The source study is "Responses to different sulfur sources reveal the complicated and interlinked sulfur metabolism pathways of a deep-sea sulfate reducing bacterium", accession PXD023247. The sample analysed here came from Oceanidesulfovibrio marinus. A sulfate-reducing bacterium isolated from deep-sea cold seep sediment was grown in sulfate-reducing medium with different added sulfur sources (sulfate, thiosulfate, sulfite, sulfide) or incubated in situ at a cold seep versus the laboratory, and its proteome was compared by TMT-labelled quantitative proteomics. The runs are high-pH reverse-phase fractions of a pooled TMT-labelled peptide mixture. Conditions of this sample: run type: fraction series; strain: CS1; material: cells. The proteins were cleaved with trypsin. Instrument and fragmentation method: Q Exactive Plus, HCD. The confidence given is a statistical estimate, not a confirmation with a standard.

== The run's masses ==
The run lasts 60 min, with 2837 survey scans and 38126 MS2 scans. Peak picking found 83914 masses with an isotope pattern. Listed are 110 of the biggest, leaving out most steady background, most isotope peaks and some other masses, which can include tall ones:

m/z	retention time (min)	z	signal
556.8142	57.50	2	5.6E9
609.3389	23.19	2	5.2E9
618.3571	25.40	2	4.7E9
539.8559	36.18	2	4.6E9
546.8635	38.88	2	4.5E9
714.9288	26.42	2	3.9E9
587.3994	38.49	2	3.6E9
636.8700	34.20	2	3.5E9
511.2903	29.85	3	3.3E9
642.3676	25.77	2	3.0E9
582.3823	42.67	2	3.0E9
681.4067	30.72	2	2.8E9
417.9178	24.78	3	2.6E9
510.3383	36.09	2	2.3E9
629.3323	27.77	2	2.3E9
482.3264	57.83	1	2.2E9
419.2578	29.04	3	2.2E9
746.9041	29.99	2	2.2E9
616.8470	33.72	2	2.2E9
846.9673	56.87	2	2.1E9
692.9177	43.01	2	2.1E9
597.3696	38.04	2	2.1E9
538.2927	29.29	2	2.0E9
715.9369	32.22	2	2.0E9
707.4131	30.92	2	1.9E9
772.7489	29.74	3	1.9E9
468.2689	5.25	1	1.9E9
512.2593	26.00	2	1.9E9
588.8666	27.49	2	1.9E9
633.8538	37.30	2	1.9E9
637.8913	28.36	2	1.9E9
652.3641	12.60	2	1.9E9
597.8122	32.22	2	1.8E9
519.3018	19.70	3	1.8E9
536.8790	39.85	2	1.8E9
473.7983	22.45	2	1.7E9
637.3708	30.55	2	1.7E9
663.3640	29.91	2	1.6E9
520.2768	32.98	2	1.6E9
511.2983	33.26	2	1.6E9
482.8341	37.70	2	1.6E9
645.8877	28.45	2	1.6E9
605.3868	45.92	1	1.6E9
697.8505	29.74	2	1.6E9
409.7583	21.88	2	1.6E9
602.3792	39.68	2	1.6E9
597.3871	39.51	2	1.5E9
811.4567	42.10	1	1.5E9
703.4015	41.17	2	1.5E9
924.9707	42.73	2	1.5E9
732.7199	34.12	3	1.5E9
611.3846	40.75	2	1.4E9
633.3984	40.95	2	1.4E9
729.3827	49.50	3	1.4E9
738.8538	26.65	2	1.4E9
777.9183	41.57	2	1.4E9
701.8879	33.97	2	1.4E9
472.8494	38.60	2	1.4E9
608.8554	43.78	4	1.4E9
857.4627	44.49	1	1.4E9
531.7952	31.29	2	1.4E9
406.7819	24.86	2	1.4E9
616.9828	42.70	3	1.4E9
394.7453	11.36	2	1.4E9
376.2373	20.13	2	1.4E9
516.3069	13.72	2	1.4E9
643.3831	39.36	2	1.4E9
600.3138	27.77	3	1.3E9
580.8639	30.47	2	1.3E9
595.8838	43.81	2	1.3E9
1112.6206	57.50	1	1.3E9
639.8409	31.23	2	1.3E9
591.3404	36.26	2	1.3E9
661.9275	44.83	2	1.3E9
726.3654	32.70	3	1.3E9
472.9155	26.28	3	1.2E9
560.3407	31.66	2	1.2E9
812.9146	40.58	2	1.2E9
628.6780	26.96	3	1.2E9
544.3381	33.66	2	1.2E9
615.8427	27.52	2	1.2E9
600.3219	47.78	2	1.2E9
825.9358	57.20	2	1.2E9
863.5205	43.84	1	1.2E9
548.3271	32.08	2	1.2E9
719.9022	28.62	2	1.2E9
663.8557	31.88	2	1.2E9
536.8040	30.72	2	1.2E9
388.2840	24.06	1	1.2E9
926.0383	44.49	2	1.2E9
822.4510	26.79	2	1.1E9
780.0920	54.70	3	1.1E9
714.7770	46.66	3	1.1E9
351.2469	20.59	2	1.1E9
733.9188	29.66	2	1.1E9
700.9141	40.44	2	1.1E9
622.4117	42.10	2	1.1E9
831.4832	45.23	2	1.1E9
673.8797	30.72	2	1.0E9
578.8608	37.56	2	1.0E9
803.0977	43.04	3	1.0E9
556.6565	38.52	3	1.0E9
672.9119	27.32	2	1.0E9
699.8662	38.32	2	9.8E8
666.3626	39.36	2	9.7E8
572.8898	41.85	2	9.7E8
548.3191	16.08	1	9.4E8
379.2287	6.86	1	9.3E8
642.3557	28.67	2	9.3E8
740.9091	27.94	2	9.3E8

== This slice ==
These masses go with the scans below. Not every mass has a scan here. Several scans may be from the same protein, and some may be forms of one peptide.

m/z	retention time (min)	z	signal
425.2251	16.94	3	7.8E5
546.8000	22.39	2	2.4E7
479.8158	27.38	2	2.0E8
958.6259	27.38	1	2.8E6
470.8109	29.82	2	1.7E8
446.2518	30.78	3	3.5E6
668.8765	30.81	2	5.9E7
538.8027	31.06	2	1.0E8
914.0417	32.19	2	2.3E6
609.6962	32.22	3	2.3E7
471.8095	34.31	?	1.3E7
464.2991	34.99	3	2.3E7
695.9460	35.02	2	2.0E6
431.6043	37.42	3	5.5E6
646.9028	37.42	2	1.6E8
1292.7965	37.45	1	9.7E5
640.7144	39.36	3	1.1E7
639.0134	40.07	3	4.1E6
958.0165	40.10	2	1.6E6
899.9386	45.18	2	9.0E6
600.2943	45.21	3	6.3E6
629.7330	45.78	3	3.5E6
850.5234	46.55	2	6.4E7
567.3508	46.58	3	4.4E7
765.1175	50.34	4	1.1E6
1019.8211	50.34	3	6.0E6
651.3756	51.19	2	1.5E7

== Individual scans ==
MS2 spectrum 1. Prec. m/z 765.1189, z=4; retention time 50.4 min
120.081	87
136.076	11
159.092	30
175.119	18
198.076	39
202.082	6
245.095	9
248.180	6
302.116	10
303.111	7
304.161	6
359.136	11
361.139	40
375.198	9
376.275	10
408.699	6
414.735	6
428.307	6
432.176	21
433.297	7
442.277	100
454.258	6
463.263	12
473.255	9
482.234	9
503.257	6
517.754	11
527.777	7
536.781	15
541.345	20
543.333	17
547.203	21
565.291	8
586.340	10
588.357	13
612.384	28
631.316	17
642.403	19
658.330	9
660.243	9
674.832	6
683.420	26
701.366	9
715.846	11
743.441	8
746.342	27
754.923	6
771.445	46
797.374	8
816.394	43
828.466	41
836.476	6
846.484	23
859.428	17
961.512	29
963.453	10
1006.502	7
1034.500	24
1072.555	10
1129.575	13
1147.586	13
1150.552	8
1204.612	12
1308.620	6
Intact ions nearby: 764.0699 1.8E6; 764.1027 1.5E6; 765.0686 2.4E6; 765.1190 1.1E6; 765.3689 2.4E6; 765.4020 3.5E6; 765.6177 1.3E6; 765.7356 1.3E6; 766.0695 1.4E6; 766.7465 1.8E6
Fragment assignments:
120.081 immonium F
816.394 b6
746.342 y6
1034.500 b8
175.119 y1
631.316 y5
859.428 y7
1129.575 b9-H2O
1147.586 b9
586.340 b4
473.255 b3
375.198 y3
701.366 b5
1150.552 y10
1006.502 y8
303.111 internal-C[+57.0215]AA
1308.620 y12
503.257 y4
304.161 y2
Best candidate: [+229.1629]-DGAIDDFALNSVC[+57.0215]AAGTGSFLDQQAER
ID confidence: confident
Protein: CoA protein activase (DQK91_20115, A0A6P1ZAP5)

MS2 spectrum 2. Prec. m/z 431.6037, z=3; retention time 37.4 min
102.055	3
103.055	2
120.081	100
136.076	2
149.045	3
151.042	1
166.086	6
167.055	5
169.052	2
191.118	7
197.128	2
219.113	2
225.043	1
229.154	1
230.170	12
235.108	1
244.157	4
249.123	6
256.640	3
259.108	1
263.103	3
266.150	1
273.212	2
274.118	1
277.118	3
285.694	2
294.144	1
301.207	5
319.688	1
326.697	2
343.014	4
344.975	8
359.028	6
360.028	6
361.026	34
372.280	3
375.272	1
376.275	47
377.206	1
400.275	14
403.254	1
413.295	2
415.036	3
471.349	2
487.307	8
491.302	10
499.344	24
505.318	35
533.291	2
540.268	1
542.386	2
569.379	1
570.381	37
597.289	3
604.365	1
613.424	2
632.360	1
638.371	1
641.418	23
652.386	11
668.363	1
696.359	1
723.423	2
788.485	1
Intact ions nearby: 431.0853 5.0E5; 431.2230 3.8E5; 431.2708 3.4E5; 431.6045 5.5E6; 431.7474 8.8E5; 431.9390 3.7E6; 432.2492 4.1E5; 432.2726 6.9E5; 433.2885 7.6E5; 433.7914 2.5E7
Fragment assignments:
120.081 immonium F
376.275 y1
570.381 b4
505.318 y2
499.344 b3
641.418 b5
400.275 b2
230.170 whole tag
652.386 y3
487.307 y2-H2O
191.118 internal-AF-CO
249.123 internal-FE-CO
301.207 b1
244.157 y2-H2O²⁺
277.118 internal-FE
102.055 immonium E
372.280 a2
723.423 y4
326.697 y3²⁺
219.113 internal-AF
471.349 a3
613.424 a5
273.212 a1
542.386 a4
259.108 internal-FE-H2O
788.485 b6
Best candidate: [+229.1629]-AVVAAFEK[+229.1629]
ID confidence: confident
Protein: CoA protein activase (DQK91_20115, A0A6P1ZAP5)

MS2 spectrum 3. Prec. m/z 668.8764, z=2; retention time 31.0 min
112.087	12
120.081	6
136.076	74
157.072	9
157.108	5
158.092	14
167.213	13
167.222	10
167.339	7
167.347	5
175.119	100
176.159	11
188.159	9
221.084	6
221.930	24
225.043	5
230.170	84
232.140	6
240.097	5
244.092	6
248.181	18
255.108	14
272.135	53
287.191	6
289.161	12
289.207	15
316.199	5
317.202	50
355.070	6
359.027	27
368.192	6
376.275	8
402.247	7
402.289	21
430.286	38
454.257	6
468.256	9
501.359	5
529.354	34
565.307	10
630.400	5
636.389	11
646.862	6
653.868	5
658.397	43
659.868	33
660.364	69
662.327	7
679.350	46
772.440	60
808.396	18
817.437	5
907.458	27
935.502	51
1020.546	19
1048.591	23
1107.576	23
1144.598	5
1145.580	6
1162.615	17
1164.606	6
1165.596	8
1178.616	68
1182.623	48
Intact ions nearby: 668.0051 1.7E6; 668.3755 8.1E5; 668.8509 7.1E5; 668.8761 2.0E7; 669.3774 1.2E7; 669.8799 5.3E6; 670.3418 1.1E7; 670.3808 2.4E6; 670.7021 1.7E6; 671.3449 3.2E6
Fragment assignments:
175.119 y1
230.170 whole tag
136.076 immonium Y
660.364 precursor-NH3²⁺
772.440 b5
272.135 y2-NH3
935.502 b6
317.202 b1
679.350 y5
658.397 b4
430.286 b2
529.354 b3
659.868 precursor-H2O²⁺
907.458 y7
1048.591 b7
402.289 a2
1020.546 y8
808.396 y6
289.207 a1
158.092 y1-NH3
112.087 immonium R-NH3
289.161 y2
565.307 y4
402.247 y3
662.327 y5-NH3
244.092 internal-EN
157.108 y1-H2O
630.400 a4
501.359 a3
Best candidate: [+229.1629]-SIVENYINR
ID confidence: confident
Protein: CoA protein activase (DQK91_20115, A0A6P1ZAP5)

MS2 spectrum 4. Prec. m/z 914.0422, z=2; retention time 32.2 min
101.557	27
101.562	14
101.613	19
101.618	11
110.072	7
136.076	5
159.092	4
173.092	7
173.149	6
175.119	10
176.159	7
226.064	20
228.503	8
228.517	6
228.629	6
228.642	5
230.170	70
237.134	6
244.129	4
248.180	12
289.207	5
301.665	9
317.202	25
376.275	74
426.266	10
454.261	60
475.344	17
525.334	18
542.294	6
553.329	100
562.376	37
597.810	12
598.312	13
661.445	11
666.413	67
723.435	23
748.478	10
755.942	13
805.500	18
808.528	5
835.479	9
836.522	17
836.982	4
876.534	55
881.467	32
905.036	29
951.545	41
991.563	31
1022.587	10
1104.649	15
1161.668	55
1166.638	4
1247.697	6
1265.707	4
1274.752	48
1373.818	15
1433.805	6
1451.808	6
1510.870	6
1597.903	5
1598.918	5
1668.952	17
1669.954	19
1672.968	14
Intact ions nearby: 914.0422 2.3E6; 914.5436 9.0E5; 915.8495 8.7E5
Fragment assignments:
553.329 b3
376.275 y1
230.170 whole tag
666.413 b4
454.261 b2
876.534 y7
1161.668 y10
1274.752 y11
951.545 b7
562.376 y3
991.563 y8
905.036 precursor-H2O²⁺
317.202 b1
723.435 b5
805.500 y6
525.334 a3
475.344 y2
836.522 b6
1373.818 y12
1104.649 y9
755.942 y13²⁺
661.445 y4
748.478 y5
1022.587 b8
426.266 a2
110.072 immonium H
1451.808 b13
1510.870 y13
1433.805 b13-H2O
237.134 internal-HV
1247.697 b11-H2O
289.207 a1
808.528 a6
1265.707 b11
1166.638 b10
244.129 internal-GSV
Best candidate: [+229.1629]-SHVIGLDAGSVSVK[+229.1629]
ID confidence: confident
Protein: CoA protein activase (DQK91_20115, A0A6P1ZAP5)

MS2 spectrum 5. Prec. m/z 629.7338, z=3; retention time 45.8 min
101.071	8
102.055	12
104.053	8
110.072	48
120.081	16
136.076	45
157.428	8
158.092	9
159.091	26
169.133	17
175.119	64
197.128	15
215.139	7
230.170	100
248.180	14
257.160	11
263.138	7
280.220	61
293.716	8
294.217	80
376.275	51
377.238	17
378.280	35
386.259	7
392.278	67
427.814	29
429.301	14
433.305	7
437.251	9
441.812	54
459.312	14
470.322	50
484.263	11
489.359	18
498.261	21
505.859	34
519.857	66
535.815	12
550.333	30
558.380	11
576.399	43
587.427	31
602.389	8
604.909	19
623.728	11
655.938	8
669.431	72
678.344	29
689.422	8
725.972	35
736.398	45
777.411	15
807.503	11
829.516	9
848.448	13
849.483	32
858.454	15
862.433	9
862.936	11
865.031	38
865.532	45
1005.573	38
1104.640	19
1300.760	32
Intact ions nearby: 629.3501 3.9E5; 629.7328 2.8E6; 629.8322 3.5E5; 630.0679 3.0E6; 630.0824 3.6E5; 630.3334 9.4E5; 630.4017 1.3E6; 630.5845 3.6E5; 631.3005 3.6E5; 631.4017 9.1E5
Fragment assignments:
230.170 whole tag
294.217 b1²⁺
669.431 b9²⁺
392.278 b3²⁺
519.857 b6²⁺
175.119 y1
441.812 b4²⁺
470.322 b5²⁺
736.398 y6
136.076 immonium Y
576.399 b7²⁺
1005.573 y9
725.972 b10²⁺
849.483 y7
1300.760 y12
587.427 b1
550.333 y4
1104.640 y10
604.909 b8²⁺
169.133 internal-PV-CO
197.128 internal-PV
102.055 immonium E
807.503 b11²⁺
623.728 precursor-H2O³⁺
257.160 y2-NH3
437.251 y3
158.092 y1-NH3
263.138 internal-YV
Best candidate: [+229.1629]-K[+229.1629]PVVGVLGEIYVR
ID confidence: confident
Protein: CoA protein activase (DQK91_20115, A0A6P1ZAP5)

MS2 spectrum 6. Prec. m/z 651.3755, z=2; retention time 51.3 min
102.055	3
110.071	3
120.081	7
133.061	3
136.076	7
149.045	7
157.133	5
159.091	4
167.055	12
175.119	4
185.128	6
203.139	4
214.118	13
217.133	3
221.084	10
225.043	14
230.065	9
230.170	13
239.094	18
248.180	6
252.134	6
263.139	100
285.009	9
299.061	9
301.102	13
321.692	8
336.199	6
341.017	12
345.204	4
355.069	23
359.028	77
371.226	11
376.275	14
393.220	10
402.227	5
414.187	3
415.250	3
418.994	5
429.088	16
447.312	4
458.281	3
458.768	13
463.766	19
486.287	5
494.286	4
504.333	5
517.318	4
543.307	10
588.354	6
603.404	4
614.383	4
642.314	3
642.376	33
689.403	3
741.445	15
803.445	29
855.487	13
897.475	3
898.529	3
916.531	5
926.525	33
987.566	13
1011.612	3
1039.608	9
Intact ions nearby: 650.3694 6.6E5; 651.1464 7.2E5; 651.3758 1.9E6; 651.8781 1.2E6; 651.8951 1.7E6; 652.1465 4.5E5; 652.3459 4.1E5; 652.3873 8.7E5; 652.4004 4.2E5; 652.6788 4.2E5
Fragment assignments:
263.139 y2
642.376 b5
926.525 b8
741.445 b6
855.487 b7
230.170 whole tag
543.307 b4
1039.608 b9
120.081 immonium F
486.287 b3
614.383 a5
415.250 b2
898.529 a8
1011.612 a9
Best candidate: [+229.1629]-NAAGVVNAIPF
ID confidence: confident
Protein: CoA protein activase (DQK91_20115, A0A6P1ZAP5)

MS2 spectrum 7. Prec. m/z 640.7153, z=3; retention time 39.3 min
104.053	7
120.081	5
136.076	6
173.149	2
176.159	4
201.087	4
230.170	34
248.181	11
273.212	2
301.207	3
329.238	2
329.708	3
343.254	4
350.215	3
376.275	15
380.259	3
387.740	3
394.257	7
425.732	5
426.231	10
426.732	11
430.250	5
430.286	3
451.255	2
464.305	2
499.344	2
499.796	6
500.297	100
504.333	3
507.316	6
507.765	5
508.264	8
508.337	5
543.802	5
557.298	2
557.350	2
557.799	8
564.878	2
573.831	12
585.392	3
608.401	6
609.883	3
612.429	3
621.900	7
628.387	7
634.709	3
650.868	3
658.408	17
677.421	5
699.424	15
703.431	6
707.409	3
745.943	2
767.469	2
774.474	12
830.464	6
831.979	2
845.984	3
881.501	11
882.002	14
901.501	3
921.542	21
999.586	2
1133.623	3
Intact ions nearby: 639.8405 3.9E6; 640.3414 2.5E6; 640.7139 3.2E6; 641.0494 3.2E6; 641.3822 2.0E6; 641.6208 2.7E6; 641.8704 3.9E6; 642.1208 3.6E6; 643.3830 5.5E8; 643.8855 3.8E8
Fragment assignments:
500.297 b5²⁺
230.170 whole tag
921.542 y6
376.275 y1
774.474 y5
573.831 b6²⁺
104.053 immonium M
394.257 b3²⁺
507.316 y2
677.421 y4
120.081 immonium F
430.250 b2
387.740 y5²⁺
1133.623 y8
707.409 b9²⁺
301.207 b1
634.709 precursor-H2O³⁺
650.868 b8²⁺
745.943 y9²⁺
999.586 b5
273.212 a1
Best candidate: [+229.1629]-AEK[+229.1629]PDFPGLMK[+229.1629]
ID confidence: confident
Protein: CoA protein activase (DQK91_20115, A0A6P1ZAP5)
Looks chimeric with: [+229.1629]-VVAEAMAEQYNLK[+229.1629]PGQK[+229.1629], 4+, precursor 641.62. Ions: b3 499.344, y2 504.333, b4 628.387, y4 658.408, b5 699.424, b6 830.464, b7 901.501

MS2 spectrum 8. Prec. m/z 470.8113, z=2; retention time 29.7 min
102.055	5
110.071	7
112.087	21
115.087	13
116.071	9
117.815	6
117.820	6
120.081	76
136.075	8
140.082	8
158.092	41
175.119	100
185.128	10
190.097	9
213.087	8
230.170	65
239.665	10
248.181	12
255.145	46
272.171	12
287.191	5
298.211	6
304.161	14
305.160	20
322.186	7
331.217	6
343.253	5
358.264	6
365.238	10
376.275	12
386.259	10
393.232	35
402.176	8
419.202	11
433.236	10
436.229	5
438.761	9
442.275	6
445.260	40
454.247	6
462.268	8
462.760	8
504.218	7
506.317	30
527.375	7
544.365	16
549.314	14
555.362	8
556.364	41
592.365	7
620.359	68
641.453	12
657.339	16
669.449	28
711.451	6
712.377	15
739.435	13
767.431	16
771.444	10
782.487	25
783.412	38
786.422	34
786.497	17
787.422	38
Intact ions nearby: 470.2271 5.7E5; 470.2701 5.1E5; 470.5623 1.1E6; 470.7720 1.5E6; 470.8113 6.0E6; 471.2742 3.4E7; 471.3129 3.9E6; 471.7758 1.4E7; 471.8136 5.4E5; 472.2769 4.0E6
Fragment assignments:
175.119 y1
230.170 whole tag
255.145 y2-NH3
556.364 b4
158.092 y1-NH3
669.449 b5
112.087 immonium R-NH3
641.453 a5
272.171 y2
386.259 b2
555.362 y5
442.275 y4
358.264 a2
287.191 b1
Best candidate: [+229.1629]-GVIGIPR
ID confidence: confident
Protein: CoA protein activase (DQK91_20115, A0A6P1ZAP5)

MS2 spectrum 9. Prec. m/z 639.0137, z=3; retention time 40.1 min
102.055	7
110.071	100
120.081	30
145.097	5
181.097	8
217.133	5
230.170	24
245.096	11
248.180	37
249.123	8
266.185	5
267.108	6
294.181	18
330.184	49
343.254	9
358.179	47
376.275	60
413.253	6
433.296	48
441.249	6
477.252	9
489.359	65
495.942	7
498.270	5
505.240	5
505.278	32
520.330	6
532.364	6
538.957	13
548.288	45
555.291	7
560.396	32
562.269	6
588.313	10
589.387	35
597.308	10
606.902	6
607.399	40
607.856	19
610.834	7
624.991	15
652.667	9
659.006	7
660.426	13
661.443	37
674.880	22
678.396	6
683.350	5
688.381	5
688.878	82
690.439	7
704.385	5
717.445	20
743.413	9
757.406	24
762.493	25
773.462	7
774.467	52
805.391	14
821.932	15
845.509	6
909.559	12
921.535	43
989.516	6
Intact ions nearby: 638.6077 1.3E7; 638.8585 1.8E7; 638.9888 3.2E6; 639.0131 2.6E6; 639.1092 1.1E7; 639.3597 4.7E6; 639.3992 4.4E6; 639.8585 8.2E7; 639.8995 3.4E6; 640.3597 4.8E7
Fragment assignments:
376.275 y1
433.296 y2
120.081 immonium F
230.170 whole tag
805.391 b5
102.055 immonium E
989.516 b7
520.330 y3
678.396 y5
Best candidate: [+229.1629]-YPDAELAFTGTSGK[+229.1629]
ID confidence: fairly confident
Protein: CoA protein activase (DQK91_20115, A0A6P1ZAP5)

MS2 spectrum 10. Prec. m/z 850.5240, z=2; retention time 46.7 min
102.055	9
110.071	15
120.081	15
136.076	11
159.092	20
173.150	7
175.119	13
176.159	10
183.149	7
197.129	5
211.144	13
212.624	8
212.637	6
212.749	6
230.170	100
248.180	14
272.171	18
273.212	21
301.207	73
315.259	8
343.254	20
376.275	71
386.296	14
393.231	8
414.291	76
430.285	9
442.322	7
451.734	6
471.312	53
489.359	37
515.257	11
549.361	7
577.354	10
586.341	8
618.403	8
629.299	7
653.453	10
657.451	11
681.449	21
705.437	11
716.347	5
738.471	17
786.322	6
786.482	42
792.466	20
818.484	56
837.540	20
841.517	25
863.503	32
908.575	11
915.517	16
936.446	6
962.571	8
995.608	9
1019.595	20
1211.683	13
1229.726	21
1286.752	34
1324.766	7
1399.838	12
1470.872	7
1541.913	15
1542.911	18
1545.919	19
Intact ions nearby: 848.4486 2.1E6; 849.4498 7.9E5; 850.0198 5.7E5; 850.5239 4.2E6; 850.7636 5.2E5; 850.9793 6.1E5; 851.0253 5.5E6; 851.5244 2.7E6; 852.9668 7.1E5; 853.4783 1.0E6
Fragment assignments:
230.170 whole tag
414.291 b2
301.207 b1
376.275 y1
471.312 b3
489.359 y2
1286.752 y11
863.503 y6
841.517 precursor-H2O²⁺
273.212 a1
681.449 b5
1229.726 y10
792.466 y5
837.540 b7
1019.595 y8
738.471 b6
386.296 a2
211.144 internal-PL
1211.683 b11
1399.838 y12
908.575 b8
705.437 y4
653.453 a5
102.055 immonium E
995.608 b9
962.571 y7
618.403 y3
1324.766 b12
183.149 internal-PL-CO
Best candidate: [+229.1629]-ALGPLGVASSELK[+229.1629]
ID confidence: confident
Protein: CoA protein activase (DQK91_20115, A0A6P1ZAP5)

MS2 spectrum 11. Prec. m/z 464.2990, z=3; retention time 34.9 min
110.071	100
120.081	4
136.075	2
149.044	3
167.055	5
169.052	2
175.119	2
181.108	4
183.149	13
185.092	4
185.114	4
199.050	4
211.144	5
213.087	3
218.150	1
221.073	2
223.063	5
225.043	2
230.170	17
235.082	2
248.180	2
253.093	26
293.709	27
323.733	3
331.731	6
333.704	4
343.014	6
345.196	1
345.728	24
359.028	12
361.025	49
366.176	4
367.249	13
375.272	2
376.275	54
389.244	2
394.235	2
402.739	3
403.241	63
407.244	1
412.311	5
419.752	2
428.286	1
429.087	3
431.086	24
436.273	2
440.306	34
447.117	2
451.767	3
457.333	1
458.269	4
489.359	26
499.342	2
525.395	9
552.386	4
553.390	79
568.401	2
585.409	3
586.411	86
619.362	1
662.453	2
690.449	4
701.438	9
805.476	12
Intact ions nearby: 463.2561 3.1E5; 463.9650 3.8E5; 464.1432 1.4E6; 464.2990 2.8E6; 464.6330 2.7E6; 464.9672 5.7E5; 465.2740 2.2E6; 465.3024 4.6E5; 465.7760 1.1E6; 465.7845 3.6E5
Fragment assignments:
110.071 immonium H
586.411 y3
553.390 b3
403.241 b5²⁺
376.275 y1
440.306 b2
293.709 y3²⁺
489.359 y2
253.093 internal-HD
345.728 b4²⁺
230.170 whole tag
183.149 internal-PL-CO
805.476 b5
525.395 a3
701.438 y4
211.144 internal-PL
412.311 a2
185.092 internal-DP-CO
690.449 b4
366.176 internal-LHD
451.767 b6²⁺
213.087 internal-DP
394.235 b5-H2O²⁺
419.752 y5²⁺
662.453 a4
568.401 y3-H2O
Best candidate: [+229.1629]-PLLHDPLK[+229.1629]
ID confidence: confident
Protein: CoA protein activase (DQK91_20115, A0A6P1ZAP5)

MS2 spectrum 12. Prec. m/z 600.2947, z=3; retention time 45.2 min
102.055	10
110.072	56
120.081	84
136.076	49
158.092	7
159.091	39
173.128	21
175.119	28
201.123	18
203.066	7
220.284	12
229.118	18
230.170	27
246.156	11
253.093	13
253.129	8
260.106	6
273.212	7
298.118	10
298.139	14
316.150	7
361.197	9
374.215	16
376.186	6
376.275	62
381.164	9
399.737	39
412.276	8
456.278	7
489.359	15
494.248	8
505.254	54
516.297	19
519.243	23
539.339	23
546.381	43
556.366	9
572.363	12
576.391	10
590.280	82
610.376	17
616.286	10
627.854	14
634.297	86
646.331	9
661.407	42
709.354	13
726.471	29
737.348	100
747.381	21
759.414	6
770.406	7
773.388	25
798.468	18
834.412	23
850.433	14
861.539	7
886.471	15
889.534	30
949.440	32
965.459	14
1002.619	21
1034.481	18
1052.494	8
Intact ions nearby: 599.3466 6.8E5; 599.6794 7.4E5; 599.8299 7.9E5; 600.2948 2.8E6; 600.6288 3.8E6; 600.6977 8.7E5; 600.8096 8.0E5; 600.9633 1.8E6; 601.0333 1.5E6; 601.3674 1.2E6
Fragment assignments:
737.348 b4
634.297 y5
120.081 immonium F
590.280 b3
505.254 y4
949.440 y8
175.119 y1
230.170 whole tag
519.243 b2
834.412 y7
747.381 y6
173.128 internal-SL-CO
229.118 internal-LD
201.123 internal-SL
1034.481 b7-H2O
374.215 y3
965.459 b6
298.139 internal-LDS-H2O
850.433 b5
709.354 a4
246.156 y2
616.286 y5-H2O
102.055 immonium E
1052.494 b7
253.129 y4²⁺
316.150 internal-LDS
203.066 internal-DS
158.092 y1-NH3
376.186 internal-FLD
260.106 internal-MQ
Best candidate: [+229.1629]-C[+57.0215]EAFLDSLEMQAR
ID confidence: confident
Protein: CoA protein activase (DQK91_20115, A0A6P1ZAP5)

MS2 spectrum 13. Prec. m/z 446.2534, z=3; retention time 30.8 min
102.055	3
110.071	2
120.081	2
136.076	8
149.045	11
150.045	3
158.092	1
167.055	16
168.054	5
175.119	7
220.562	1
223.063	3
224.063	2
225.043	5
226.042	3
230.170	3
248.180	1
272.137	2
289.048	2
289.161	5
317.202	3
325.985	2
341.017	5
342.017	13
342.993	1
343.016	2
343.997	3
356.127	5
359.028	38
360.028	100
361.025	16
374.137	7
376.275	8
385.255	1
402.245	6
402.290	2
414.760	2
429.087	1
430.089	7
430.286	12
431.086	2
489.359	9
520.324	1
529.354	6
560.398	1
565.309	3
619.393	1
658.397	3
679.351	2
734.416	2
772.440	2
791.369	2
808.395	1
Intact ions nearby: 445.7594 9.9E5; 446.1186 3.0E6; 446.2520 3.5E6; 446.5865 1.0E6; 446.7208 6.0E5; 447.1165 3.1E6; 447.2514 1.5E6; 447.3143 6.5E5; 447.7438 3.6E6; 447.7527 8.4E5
Same neutral mass as scan 3, at another charge and at about the same time. Recurring here: that scan's b4, b5, y1, y2, y3, y4, y5 and y6.
Fragment assignments:
430.286 b2
136.076 immonium Y
175.119 y1
529.354 b3
402.245 y3
289.161 y2
230.170 whole tag
102.055 immonium E
565.309 y4
317.202 b1
658.397 b4
679.351 y5
772.440 b5
272.137 y2-NH3
402.290 a2
791.369 y6-NH3
158.092 y1-NH3
808.395 y6
Best candidate: [+229.1629]-SIVENYINR
ID confidence: confident
Protein: CoA protein activase (DQK91_20115, A0A6P1ZAP5)

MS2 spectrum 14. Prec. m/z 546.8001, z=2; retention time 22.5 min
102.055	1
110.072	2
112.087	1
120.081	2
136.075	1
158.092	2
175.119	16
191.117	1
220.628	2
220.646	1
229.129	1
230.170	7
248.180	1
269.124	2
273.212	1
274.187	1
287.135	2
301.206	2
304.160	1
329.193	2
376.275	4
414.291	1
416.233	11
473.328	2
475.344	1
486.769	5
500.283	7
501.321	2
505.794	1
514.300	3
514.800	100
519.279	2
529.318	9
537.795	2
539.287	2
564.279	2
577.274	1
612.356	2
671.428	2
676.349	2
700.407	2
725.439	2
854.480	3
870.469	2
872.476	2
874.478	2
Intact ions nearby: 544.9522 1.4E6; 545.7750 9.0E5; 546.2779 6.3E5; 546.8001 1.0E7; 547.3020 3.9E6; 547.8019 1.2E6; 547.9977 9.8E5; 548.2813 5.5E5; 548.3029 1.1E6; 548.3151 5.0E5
Fragment assignments:
514.800 precursor-CH4SO²⁺
175.119 y1
529.318 b3
230.170 whole tag
500.283 y4-CH4SO
854.480 b6-CH4SO
158.092 y1-NH3
725.439 b5-CH4SO
612.356 b4-CH4SO
537.795 precursor-H2O²⁺
301.206 b1
501.321 a3
564.279 y4
676.349 b4
287.135 y2-NH3
102.055 immonium E
304.160 y2
112.087 immonium R-NH3
414.291 b2
273.212 a1
Best candidate: [+229.1629]-ALDM[+15.9949]IER
ID confidence: confident
Protein: CoA protein activase (DQK91_20115, A0A6P1ZAP5)

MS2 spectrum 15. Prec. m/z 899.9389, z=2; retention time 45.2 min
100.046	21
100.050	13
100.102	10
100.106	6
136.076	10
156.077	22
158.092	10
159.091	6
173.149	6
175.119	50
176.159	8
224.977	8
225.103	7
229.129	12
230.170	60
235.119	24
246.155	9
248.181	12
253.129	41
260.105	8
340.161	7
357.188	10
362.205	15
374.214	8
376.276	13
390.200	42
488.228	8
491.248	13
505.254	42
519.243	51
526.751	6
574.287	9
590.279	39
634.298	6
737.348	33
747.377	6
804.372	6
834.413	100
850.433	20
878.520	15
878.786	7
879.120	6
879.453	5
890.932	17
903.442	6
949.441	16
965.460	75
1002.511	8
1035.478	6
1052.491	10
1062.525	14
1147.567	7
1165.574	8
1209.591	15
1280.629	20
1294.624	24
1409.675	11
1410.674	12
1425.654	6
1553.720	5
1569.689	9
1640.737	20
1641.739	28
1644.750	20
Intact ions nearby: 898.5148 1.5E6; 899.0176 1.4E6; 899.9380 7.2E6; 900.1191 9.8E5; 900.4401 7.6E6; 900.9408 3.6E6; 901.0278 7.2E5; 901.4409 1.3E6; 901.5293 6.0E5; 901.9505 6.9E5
Same neutral mass as scan 12, at another charge and at about the same time. Recurring here: that scan's y1, y2, y3, y4, y5, y6, y7 and y8.
Fragment assignments:
834.413 y7
965.460 b6
230.170 whole tag
519.243 b2
175.119 y1
505.254 y4
390.200 b1
590.279 b3
737.348 b4
1294.624 b9
1280.629 y11
850.433 b5
890.932 precursor-H2O²⁺
949.441 y8
1209.591 y10
362.205 a1
1062.525 y9
491.248 a2
229.129 y2-NH3
1410.674 y12 isotope
1409.675 y12
1052.491 b7
357.188 y3-NH3
158.092 y1-NH3
246.155 y2
260.105 internal-MQ
374.214 y3
488.228 y4-NH3
1165.574 b8
1147.567 b8-H2O
634.298 y5
1425.654 b10
747.377 y6
1553.720 b11
Best candidate: [+229.1629]-C[+57.0215]EAFLDSLEMQAR
ID confidence: confident
Protein: CoA protein activase (DQK91_20115, A0A6P1ZAP5)

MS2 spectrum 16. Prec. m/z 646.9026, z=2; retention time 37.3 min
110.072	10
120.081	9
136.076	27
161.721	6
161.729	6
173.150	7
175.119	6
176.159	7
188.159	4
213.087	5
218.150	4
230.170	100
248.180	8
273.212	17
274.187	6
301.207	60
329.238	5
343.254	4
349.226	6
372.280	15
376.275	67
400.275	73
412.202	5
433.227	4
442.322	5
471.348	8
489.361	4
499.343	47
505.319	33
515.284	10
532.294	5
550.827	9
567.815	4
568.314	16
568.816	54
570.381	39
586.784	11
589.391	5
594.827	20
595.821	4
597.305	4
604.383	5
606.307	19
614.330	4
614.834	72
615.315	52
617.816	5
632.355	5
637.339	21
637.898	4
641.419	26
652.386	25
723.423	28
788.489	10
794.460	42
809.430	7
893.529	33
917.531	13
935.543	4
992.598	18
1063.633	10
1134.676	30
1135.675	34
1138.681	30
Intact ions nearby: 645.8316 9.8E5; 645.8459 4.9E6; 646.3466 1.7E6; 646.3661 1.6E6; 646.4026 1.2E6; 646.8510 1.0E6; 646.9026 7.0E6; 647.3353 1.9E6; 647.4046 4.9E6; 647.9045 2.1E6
The same neutral mass as scan 2, in a different charge state and at about the same time. Recurring here: that scan's b3, b4, b5, b6, y1, y2, y3 and y4.
Fragment assignments:
230.170 whole tag
400.275 b2
376.275 y1
301.207 b1
499.343 b3
794.460 y5
570.381 b4
505.319 y2
893.529 y6
723.423 y4
641.419 b5
652.386 y3
992.598 y7
273.212 a1
372.280 a2
917.531 b7
788.489 b6
120.081 immonium F
471.348 a3
637.898 precursor-H2O²⁺
Best candidate: [+229.1629]-AVVAAFEK[+229.1629]
ID confidence: confident
Protein: CoA protein activase (DQK91_20115, A0A6P1ZAP5)

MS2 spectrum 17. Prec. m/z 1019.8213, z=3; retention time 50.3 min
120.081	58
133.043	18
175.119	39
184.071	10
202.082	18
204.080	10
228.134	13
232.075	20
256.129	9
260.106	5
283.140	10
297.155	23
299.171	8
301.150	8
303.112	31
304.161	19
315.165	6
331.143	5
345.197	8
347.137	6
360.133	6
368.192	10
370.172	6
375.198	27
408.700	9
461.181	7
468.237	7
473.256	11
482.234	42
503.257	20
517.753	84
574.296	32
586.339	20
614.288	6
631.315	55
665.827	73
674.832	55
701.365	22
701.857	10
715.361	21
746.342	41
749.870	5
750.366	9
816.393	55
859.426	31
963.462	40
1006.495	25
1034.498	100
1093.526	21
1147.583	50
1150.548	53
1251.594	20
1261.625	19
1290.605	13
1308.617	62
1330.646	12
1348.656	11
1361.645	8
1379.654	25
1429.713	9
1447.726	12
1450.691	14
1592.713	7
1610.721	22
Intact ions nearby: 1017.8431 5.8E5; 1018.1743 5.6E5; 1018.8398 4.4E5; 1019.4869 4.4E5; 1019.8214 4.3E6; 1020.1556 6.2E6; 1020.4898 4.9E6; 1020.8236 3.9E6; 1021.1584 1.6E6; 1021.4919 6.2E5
The same neutral mass as scan 1, in a different charge state and at about the same time. Recurring here: that scan's y3, y4, y5, y6, y7, y8, y10 and y12.
Fragment assignments:
1034.498 b8
1308.617 y12
120.081 immonium F
631.315 y5
816.393 b6
1150.548 y10
1147.583 b9
746.342 y6
963.462 b7
175.119 y1
303.112 internal-C[+57.0215]AA
859.426 y7
375.198 y3
1379.654 y13
1006.495 y8
297.155 internal-LNS-H2O
1610.721 y15
701.365 b5
1093.526 y9
1251.594 y11
503.257 y4
232.075 internal-C[+57.0215]A
586.339 b4
1261.625 b10
304.161 y2
133.043 immonium C(cam)
202.082 internal-NS
1450.691 y14
1290.605 y12-H2O
228.134 internal-LN
1447.726 b12
1330.646 b11-H2O
473.256 b3
1348.656 b11
204.080 internal-C[+57.0215]A-CO
184.071 internal-NS-H2O
283.140 internal-NSV-H2O
1429.713 b12-H2O
301.150 internal-NSV
345.197 b1
299.171 internal-ALN
1361.645 y13-H2O
461.181 internal-NSVC[+57.0215]
1592.713 y15-H2O
614.288 y5-NH3
315.165 internal-LNS
347.137 internal-SVC[+57.0215]
360.133 internal-C[+57.0215]AAG
331.143 internal-VC[+57.0215]A
260.106 internal-VC[+57.0215]
Best candidate: [+229.1629]-DGAIDDFALNSVC[+57.0215]AAGTGSFLDQQAER
ID confidence: confident
Protein: CoA protein activase (DQK91_20115, A0A6P1ZAP5)

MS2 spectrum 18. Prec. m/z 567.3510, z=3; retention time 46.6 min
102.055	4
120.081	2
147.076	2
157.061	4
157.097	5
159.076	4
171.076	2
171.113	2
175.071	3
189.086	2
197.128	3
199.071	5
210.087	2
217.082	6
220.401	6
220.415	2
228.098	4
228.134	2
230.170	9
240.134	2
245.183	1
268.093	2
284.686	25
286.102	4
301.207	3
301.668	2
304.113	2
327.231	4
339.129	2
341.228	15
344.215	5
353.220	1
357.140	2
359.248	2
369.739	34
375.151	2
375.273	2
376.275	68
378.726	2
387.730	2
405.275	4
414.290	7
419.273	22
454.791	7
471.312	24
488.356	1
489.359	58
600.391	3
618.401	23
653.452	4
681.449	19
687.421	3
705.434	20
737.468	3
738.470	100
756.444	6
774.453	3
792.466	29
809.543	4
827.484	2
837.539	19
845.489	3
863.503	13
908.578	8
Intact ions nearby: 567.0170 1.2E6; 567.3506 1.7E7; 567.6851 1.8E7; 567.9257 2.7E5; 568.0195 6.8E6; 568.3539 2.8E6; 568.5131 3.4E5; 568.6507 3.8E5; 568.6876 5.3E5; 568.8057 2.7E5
The same neutral mass as scan 10, at another charge and at about the same time. Shared peaks include scan 10's b7, b8, y1, y2, y3, y4, y5 and y6.
Fragment assignments:
738.470 b6
376.275 y1
489.359 y2
792.466 y5
471.312 b3
618.401 y3
705.434 y4
837.539 b7
681.449 b5
863.503 y6
230.170 whole tag
908.578 b8
414.290 b2
217.082 internal-SE
344.215 y4-H2O²⁺
157.097 internal-GV
199.071 internal-SE-H2O
653.452 a5
809.543 a7
102.055 immonium E
286.102 internal-SSE-H2O
159.076 internal-AS
157.061 internal-SS-H2O
301.207 b1
774.453 y5-H2O
845.489 y6-H2O
175.071 internal-SS
600.391 y3-H2O
687.421 y4-H2O
304.113 internal-SSE
189.086 internal-SE-CO
147.076 internal-SS-CO
171.113 internal-LG
228.134 internal-GVA
387.730 y5-H2O²⁺
359.248 y1-NH3
375.151 internal-ASSE
245.183 y2²⁺
353.220 y4²⁺
Best candidate: [+229.1629]-ALGPLGVASSELK[+229.1629]
ID confidence: confident
Protein: CoA protein activase (DQK91_20115, A0A6P1ZAP5)

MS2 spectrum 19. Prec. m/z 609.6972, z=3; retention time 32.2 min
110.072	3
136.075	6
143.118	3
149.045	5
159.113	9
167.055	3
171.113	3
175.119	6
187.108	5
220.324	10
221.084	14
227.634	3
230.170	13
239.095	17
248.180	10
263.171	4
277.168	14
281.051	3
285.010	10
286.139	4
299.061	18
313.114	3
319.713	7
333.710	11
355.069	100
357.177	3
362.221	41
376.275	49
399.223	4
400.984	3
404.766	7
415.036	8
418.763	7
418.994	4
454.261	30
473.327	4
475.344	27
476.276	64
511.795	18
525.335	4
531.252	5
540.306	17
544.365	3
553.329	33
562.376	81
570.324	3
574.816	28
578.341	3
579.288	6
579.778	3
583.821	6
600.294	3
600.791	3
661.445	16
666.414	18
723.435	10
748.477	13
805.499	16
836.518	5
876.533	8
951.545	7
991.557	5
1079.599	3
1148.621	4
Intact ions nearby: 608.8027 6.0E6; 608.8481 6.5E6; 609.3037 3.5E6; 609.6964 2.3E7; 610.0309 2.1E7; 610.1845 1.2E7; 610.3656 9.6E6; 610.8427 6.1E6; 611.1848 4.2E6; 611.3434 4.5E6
The same neutral mass as scan 4, at another charge and at about the same time. The peaks in common include scan 4's y1, y2, y3, y4, y5, y6, y7 and y8.
Fragment assignments:
562.376 y3
476.276 b7²⁺
376.275 y1
362.221 b5²⁺
553.329 b3
454.261 b2
574.816 b10-H2O²⁺
475.344 y2
666.414 b4
511.795 b8²⁺
540.306 b9²⁺
661.445 y4
805.499 y6
277.168 b3²⁺
230.170 whole tag
748.477 y5
333.710 b4²⁺
723.435 b5
159.113 internal-SV-CO
876.533 y7
418.763 b6²⁺
951.545 b7
583.821 b10²⁺
836.518 b6
187.108 internal-SV
991.557 y8
399.223 internal-IGLD
525.335 a3
286.139 internal-GLD
1148.621 b10-H2O
143.118 internal-IG-CO
227.634 b2²⁺
110.072 immonium H
544.365 y3-H2O
357.177 internal-GLDA
171.113 internal-IG
1079.599 b9
Best candidate: [+229.1629]-SHVIGLDAGSVSVK[+229.1629]
ID confidence: confident
Protein: CoA protein activase (DQK91_20115, A0A6P1ZAP5)

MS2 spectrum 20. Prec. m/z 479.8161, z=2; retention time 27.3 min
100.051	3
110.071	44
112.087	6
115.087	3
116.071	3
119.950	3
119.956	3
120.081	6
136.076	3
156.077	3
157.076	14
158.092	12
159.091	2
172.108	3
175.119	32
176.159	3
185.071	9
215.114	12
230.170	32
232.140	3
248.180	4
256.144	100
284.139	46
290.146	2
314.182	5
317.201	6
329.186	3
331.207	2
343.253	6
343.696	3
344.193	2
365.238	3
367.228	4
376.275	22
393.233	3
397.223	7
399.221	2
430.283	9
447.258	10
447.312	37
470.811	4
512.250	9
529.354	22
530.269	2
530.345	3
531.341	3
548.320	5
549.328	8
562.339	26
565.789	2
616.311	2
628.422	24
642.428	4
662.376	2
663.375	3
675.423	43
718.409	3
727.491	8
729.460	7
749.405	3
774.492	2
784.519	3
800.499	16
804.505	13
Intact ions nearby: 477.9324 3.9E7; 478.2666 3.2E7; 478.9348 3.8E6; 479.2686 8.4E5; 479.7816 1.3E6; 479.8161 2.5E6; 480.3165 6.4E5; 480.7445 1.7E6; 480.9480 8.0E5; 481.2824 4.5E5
Fragment assignments:
230.170 whole tag
175.119 y1
628.422 b4
529.354 b3
215.114 y2-NH3
158.092 y1-NH3
430.283 b2
727.491 b5
317.201 b1
112.087 immonium R-NH3
314.182 y3-NH3
470.811 precursor-H2O²⁺
642.428 y6
784.519 b6
232.140 y2
331.207 y3
Best candidate: [+229.1629]-SLVVVGR
ID confidence: confident
Protein: CoA protein activase (DQK91_20115, A0A6P1ZAP5)

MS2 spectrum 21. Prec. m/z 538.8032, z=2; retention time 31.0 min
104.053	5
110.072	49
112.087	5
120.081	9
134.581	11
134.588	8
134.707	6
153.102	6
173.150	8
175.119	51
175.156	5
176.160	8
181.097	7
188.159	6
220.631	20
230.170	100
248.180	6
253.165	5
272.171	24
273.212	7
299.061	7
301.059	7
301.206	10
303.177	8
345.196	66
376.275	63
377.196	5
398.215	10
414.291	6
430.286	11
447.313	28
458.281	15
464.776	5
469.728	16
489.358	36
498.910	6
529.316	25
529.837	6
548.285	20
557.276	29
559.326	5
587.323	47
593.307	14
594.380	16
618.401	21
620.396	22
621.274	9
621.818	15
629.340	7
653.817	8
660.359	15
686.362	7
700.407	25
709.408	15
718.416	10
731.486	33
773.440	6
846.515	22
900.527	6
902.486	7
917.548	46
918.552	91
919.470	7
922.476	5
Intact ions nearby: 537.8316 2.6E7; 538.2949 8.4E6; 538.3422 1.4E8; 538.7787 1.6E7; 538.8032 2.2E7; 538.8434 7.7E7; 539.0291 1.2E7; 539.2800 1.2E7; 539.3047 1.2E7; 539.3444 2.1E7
Compared with scan 14, the neutral mass is about 15.99 Da lighter. Shared peaks include that scan's b1, b2, b3 and y1. Shifted by that mass: that scan's b4 to 660.359, y4 to 548.285.
Fragment assignments:
230.170 whole tag
175.119 y1
529.316 b3
548.285 y4
660.359 b4
301.206 b1
902.486 b6
273.212 a1
773.440 b5
414.291 b2
112.087 immonium R-NH3
104.053 immonium M
Best candidate: [+229.1629]-ALDMIER
ID confidence: fairly confident
Protein: CoA protein activase (DQK91_20115, A0A6P1ZAP5)

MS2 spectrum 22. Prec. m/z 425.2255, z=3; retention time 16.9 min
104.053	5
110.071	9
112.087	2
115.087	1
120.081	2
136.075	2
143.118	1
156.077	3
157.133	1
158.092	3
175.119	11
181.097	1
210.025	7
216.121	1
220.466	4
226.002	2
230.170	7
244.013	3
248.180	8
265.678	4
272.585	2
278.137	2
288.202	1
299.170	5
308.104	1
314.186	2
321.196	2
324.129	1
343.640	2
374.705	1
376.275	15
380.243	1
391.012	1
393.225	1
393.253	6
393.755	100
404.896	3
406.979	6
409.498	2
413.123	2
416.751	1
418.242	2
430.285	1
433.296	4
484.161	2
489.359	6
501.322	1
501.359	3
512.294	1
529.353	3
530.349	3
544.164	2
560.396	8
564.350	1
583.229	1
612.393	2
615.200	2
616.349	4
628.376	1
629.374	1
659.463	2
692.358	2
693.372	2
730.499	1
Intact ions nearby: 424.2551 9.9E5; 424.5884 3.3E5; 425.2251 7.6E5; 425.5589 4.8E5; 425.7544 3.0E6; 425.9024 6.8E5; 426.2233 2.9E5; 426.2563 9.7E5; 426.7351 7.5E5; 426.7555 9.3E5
Fragment assignments:
376.275 y1
110.071 immonium H
560.396 y3
230.170 whole tag
489.359 y2
104.053 immonium M
615.200 b5
659.463 y4
544.164 b4
272.585 b4²⁺
730.499 y5
308.104 b5²⁺
Best candidate: MC[+57.0215]DHAVALK[+229.1629]
ID confidence: confident
Protein: CoA protein activase (DQK91_20115, A0A6P1ZAP5)

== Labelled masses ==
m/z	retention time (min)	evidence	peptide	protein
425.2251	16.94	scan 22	MC[+57.0215]DHAVALK[+229.1629]	CoA protein activase (A0A6P1ZAP5)
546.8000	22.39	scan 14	[+229.1629]-ALDM[+15.9949]IER	CoA protein activase (A0A6P1ZAP5)
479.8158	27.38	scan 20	[+229.1629]-SLVVVGR	CoA protein activase (A0A6P1ZAP5)
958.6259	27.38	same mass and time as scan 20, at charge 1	[+229.1629]-SLVVVGR	CoA protein activase (A0A6P1ZAP5)
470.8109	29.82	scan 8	[+229.1629]-GVIGIPR	CoA protein activase (A0A6P1ZAP5)
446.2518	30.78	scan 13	[+229.1629]-SIVENYINR	CoA protein activase (A0A6P1ZAP5)
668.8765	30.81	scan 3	[+229.1629]-SIVENYINR	CoA protein activase (A0A6P1ZAP5)
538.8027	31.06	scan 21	[+229.1629]-ALDMIER	CoA protein activase (A0A6P1ZAP5)
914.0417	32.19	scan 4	[+229.1629]-SHVIGLDAGSVSVK[+229.1629]	CoA protein activase (A0A6P1ZAP5)
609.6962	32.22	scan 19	[+229.1629]-SHVIGLDAGSVSVK[+229.1629]	CoA protein activase (A0A6P1ZAP5)
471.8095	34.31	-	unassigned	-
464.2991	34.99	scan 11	[+229.1629]-PLLHDPLK[+229.1629]	CoA protein activase (A0A6P1ZAP5)
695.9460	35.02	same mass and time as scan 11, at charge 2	[+229.1629]-PLLHDPLK[+229.1629]	CoA protein activase (A0A6P1ZAP5)
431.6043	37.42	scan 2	[+229.1629]-AVVAAFEK[+229.1629]	CoA protein activase (A0A6P1ZAP5)
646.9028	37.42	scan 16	[+229.1629]-AVVAAFEK[+229.1629]	CoA protein activase (A0A6P1ZAP5)
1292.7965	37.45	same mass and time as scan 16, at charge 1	[+229.1629]-AVVAAFEK[+229.1629]	CoA protein activase (A0A6P1ZAP5)
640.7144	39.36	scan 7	[+229.1629]-AEK[+229.1629]PDFPGLMK[+229.1629]	CoA protein activase (A0A6P1ZAP5)
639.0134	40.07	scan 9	[+229.1629]-YPDAELAFTGTSGK[+229.1629]	CoA protein activase (A0A6P1ZAP5)
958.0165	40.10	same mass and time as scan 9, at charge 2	[+229.1629]-YPDAELAFTGTSGK[+229.1629]	CoA protein activase (A0A6P1ZAP5)
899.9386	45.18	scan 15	[+229.1629]-C[+57.0215]EAFLDSLEMQAR	CoA protein activase (A0A6P1ZAP5)
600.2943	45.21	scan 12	[+229.1629]-C[+57.0215]EAFLDSLEMQAR	CoA protein activase (A0A6P1ZAP5)
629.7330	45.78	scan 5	[+229.1629]-K[+229.1629]PVVGVLGEIYVR	CoA protein activase (A0A6P1ZAP5)
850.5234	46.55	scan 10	[+229.1629]-ALGPLGVASSELK[+229.1629]	CoA protein activase (A0A6P1ZAP5)
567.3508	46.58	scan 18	[+229.1629]-ALGPLGVASSELK[+229.1629]	CoA protein activase (A0A6P1ZAP5)
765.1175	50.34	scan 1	[+229.1629]-DGAIDDFALNSVC[+57.0215]AAGTGSFLDQQAER	CoA protein activase (A0A6P1ZAP5)
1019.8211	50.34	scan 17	[+229.1629]-DGAIDDFALNSVC[+57.0215]AAGTGSFLDQQAER	CoA protein activase (A0A6P1ZAP5)
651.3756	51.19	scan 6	[+229.1629]-NAAGVVNAIPF	CoA protein activase (A0A6P1ZAP5)

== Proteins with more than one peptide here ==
- Scans 1, 2, 3, 4, 5, 6, 7, 8, 9, 10, 11, 12, 13, 14, 15, 16, 17, 18, 19, 20, 21 and 22: 15 peptides of CoA protein activase (DQK91_20115, A0A6P1ZAP5). These scans cover residues 2-15, 52-65, 111-137, 522-530, 552-559, 686-692, 826-838, 876-882, 992-1004, 1017-1024, 1045-1053, 1212-1222, 1239-1251 and 1359-1376 of its 1433 residues.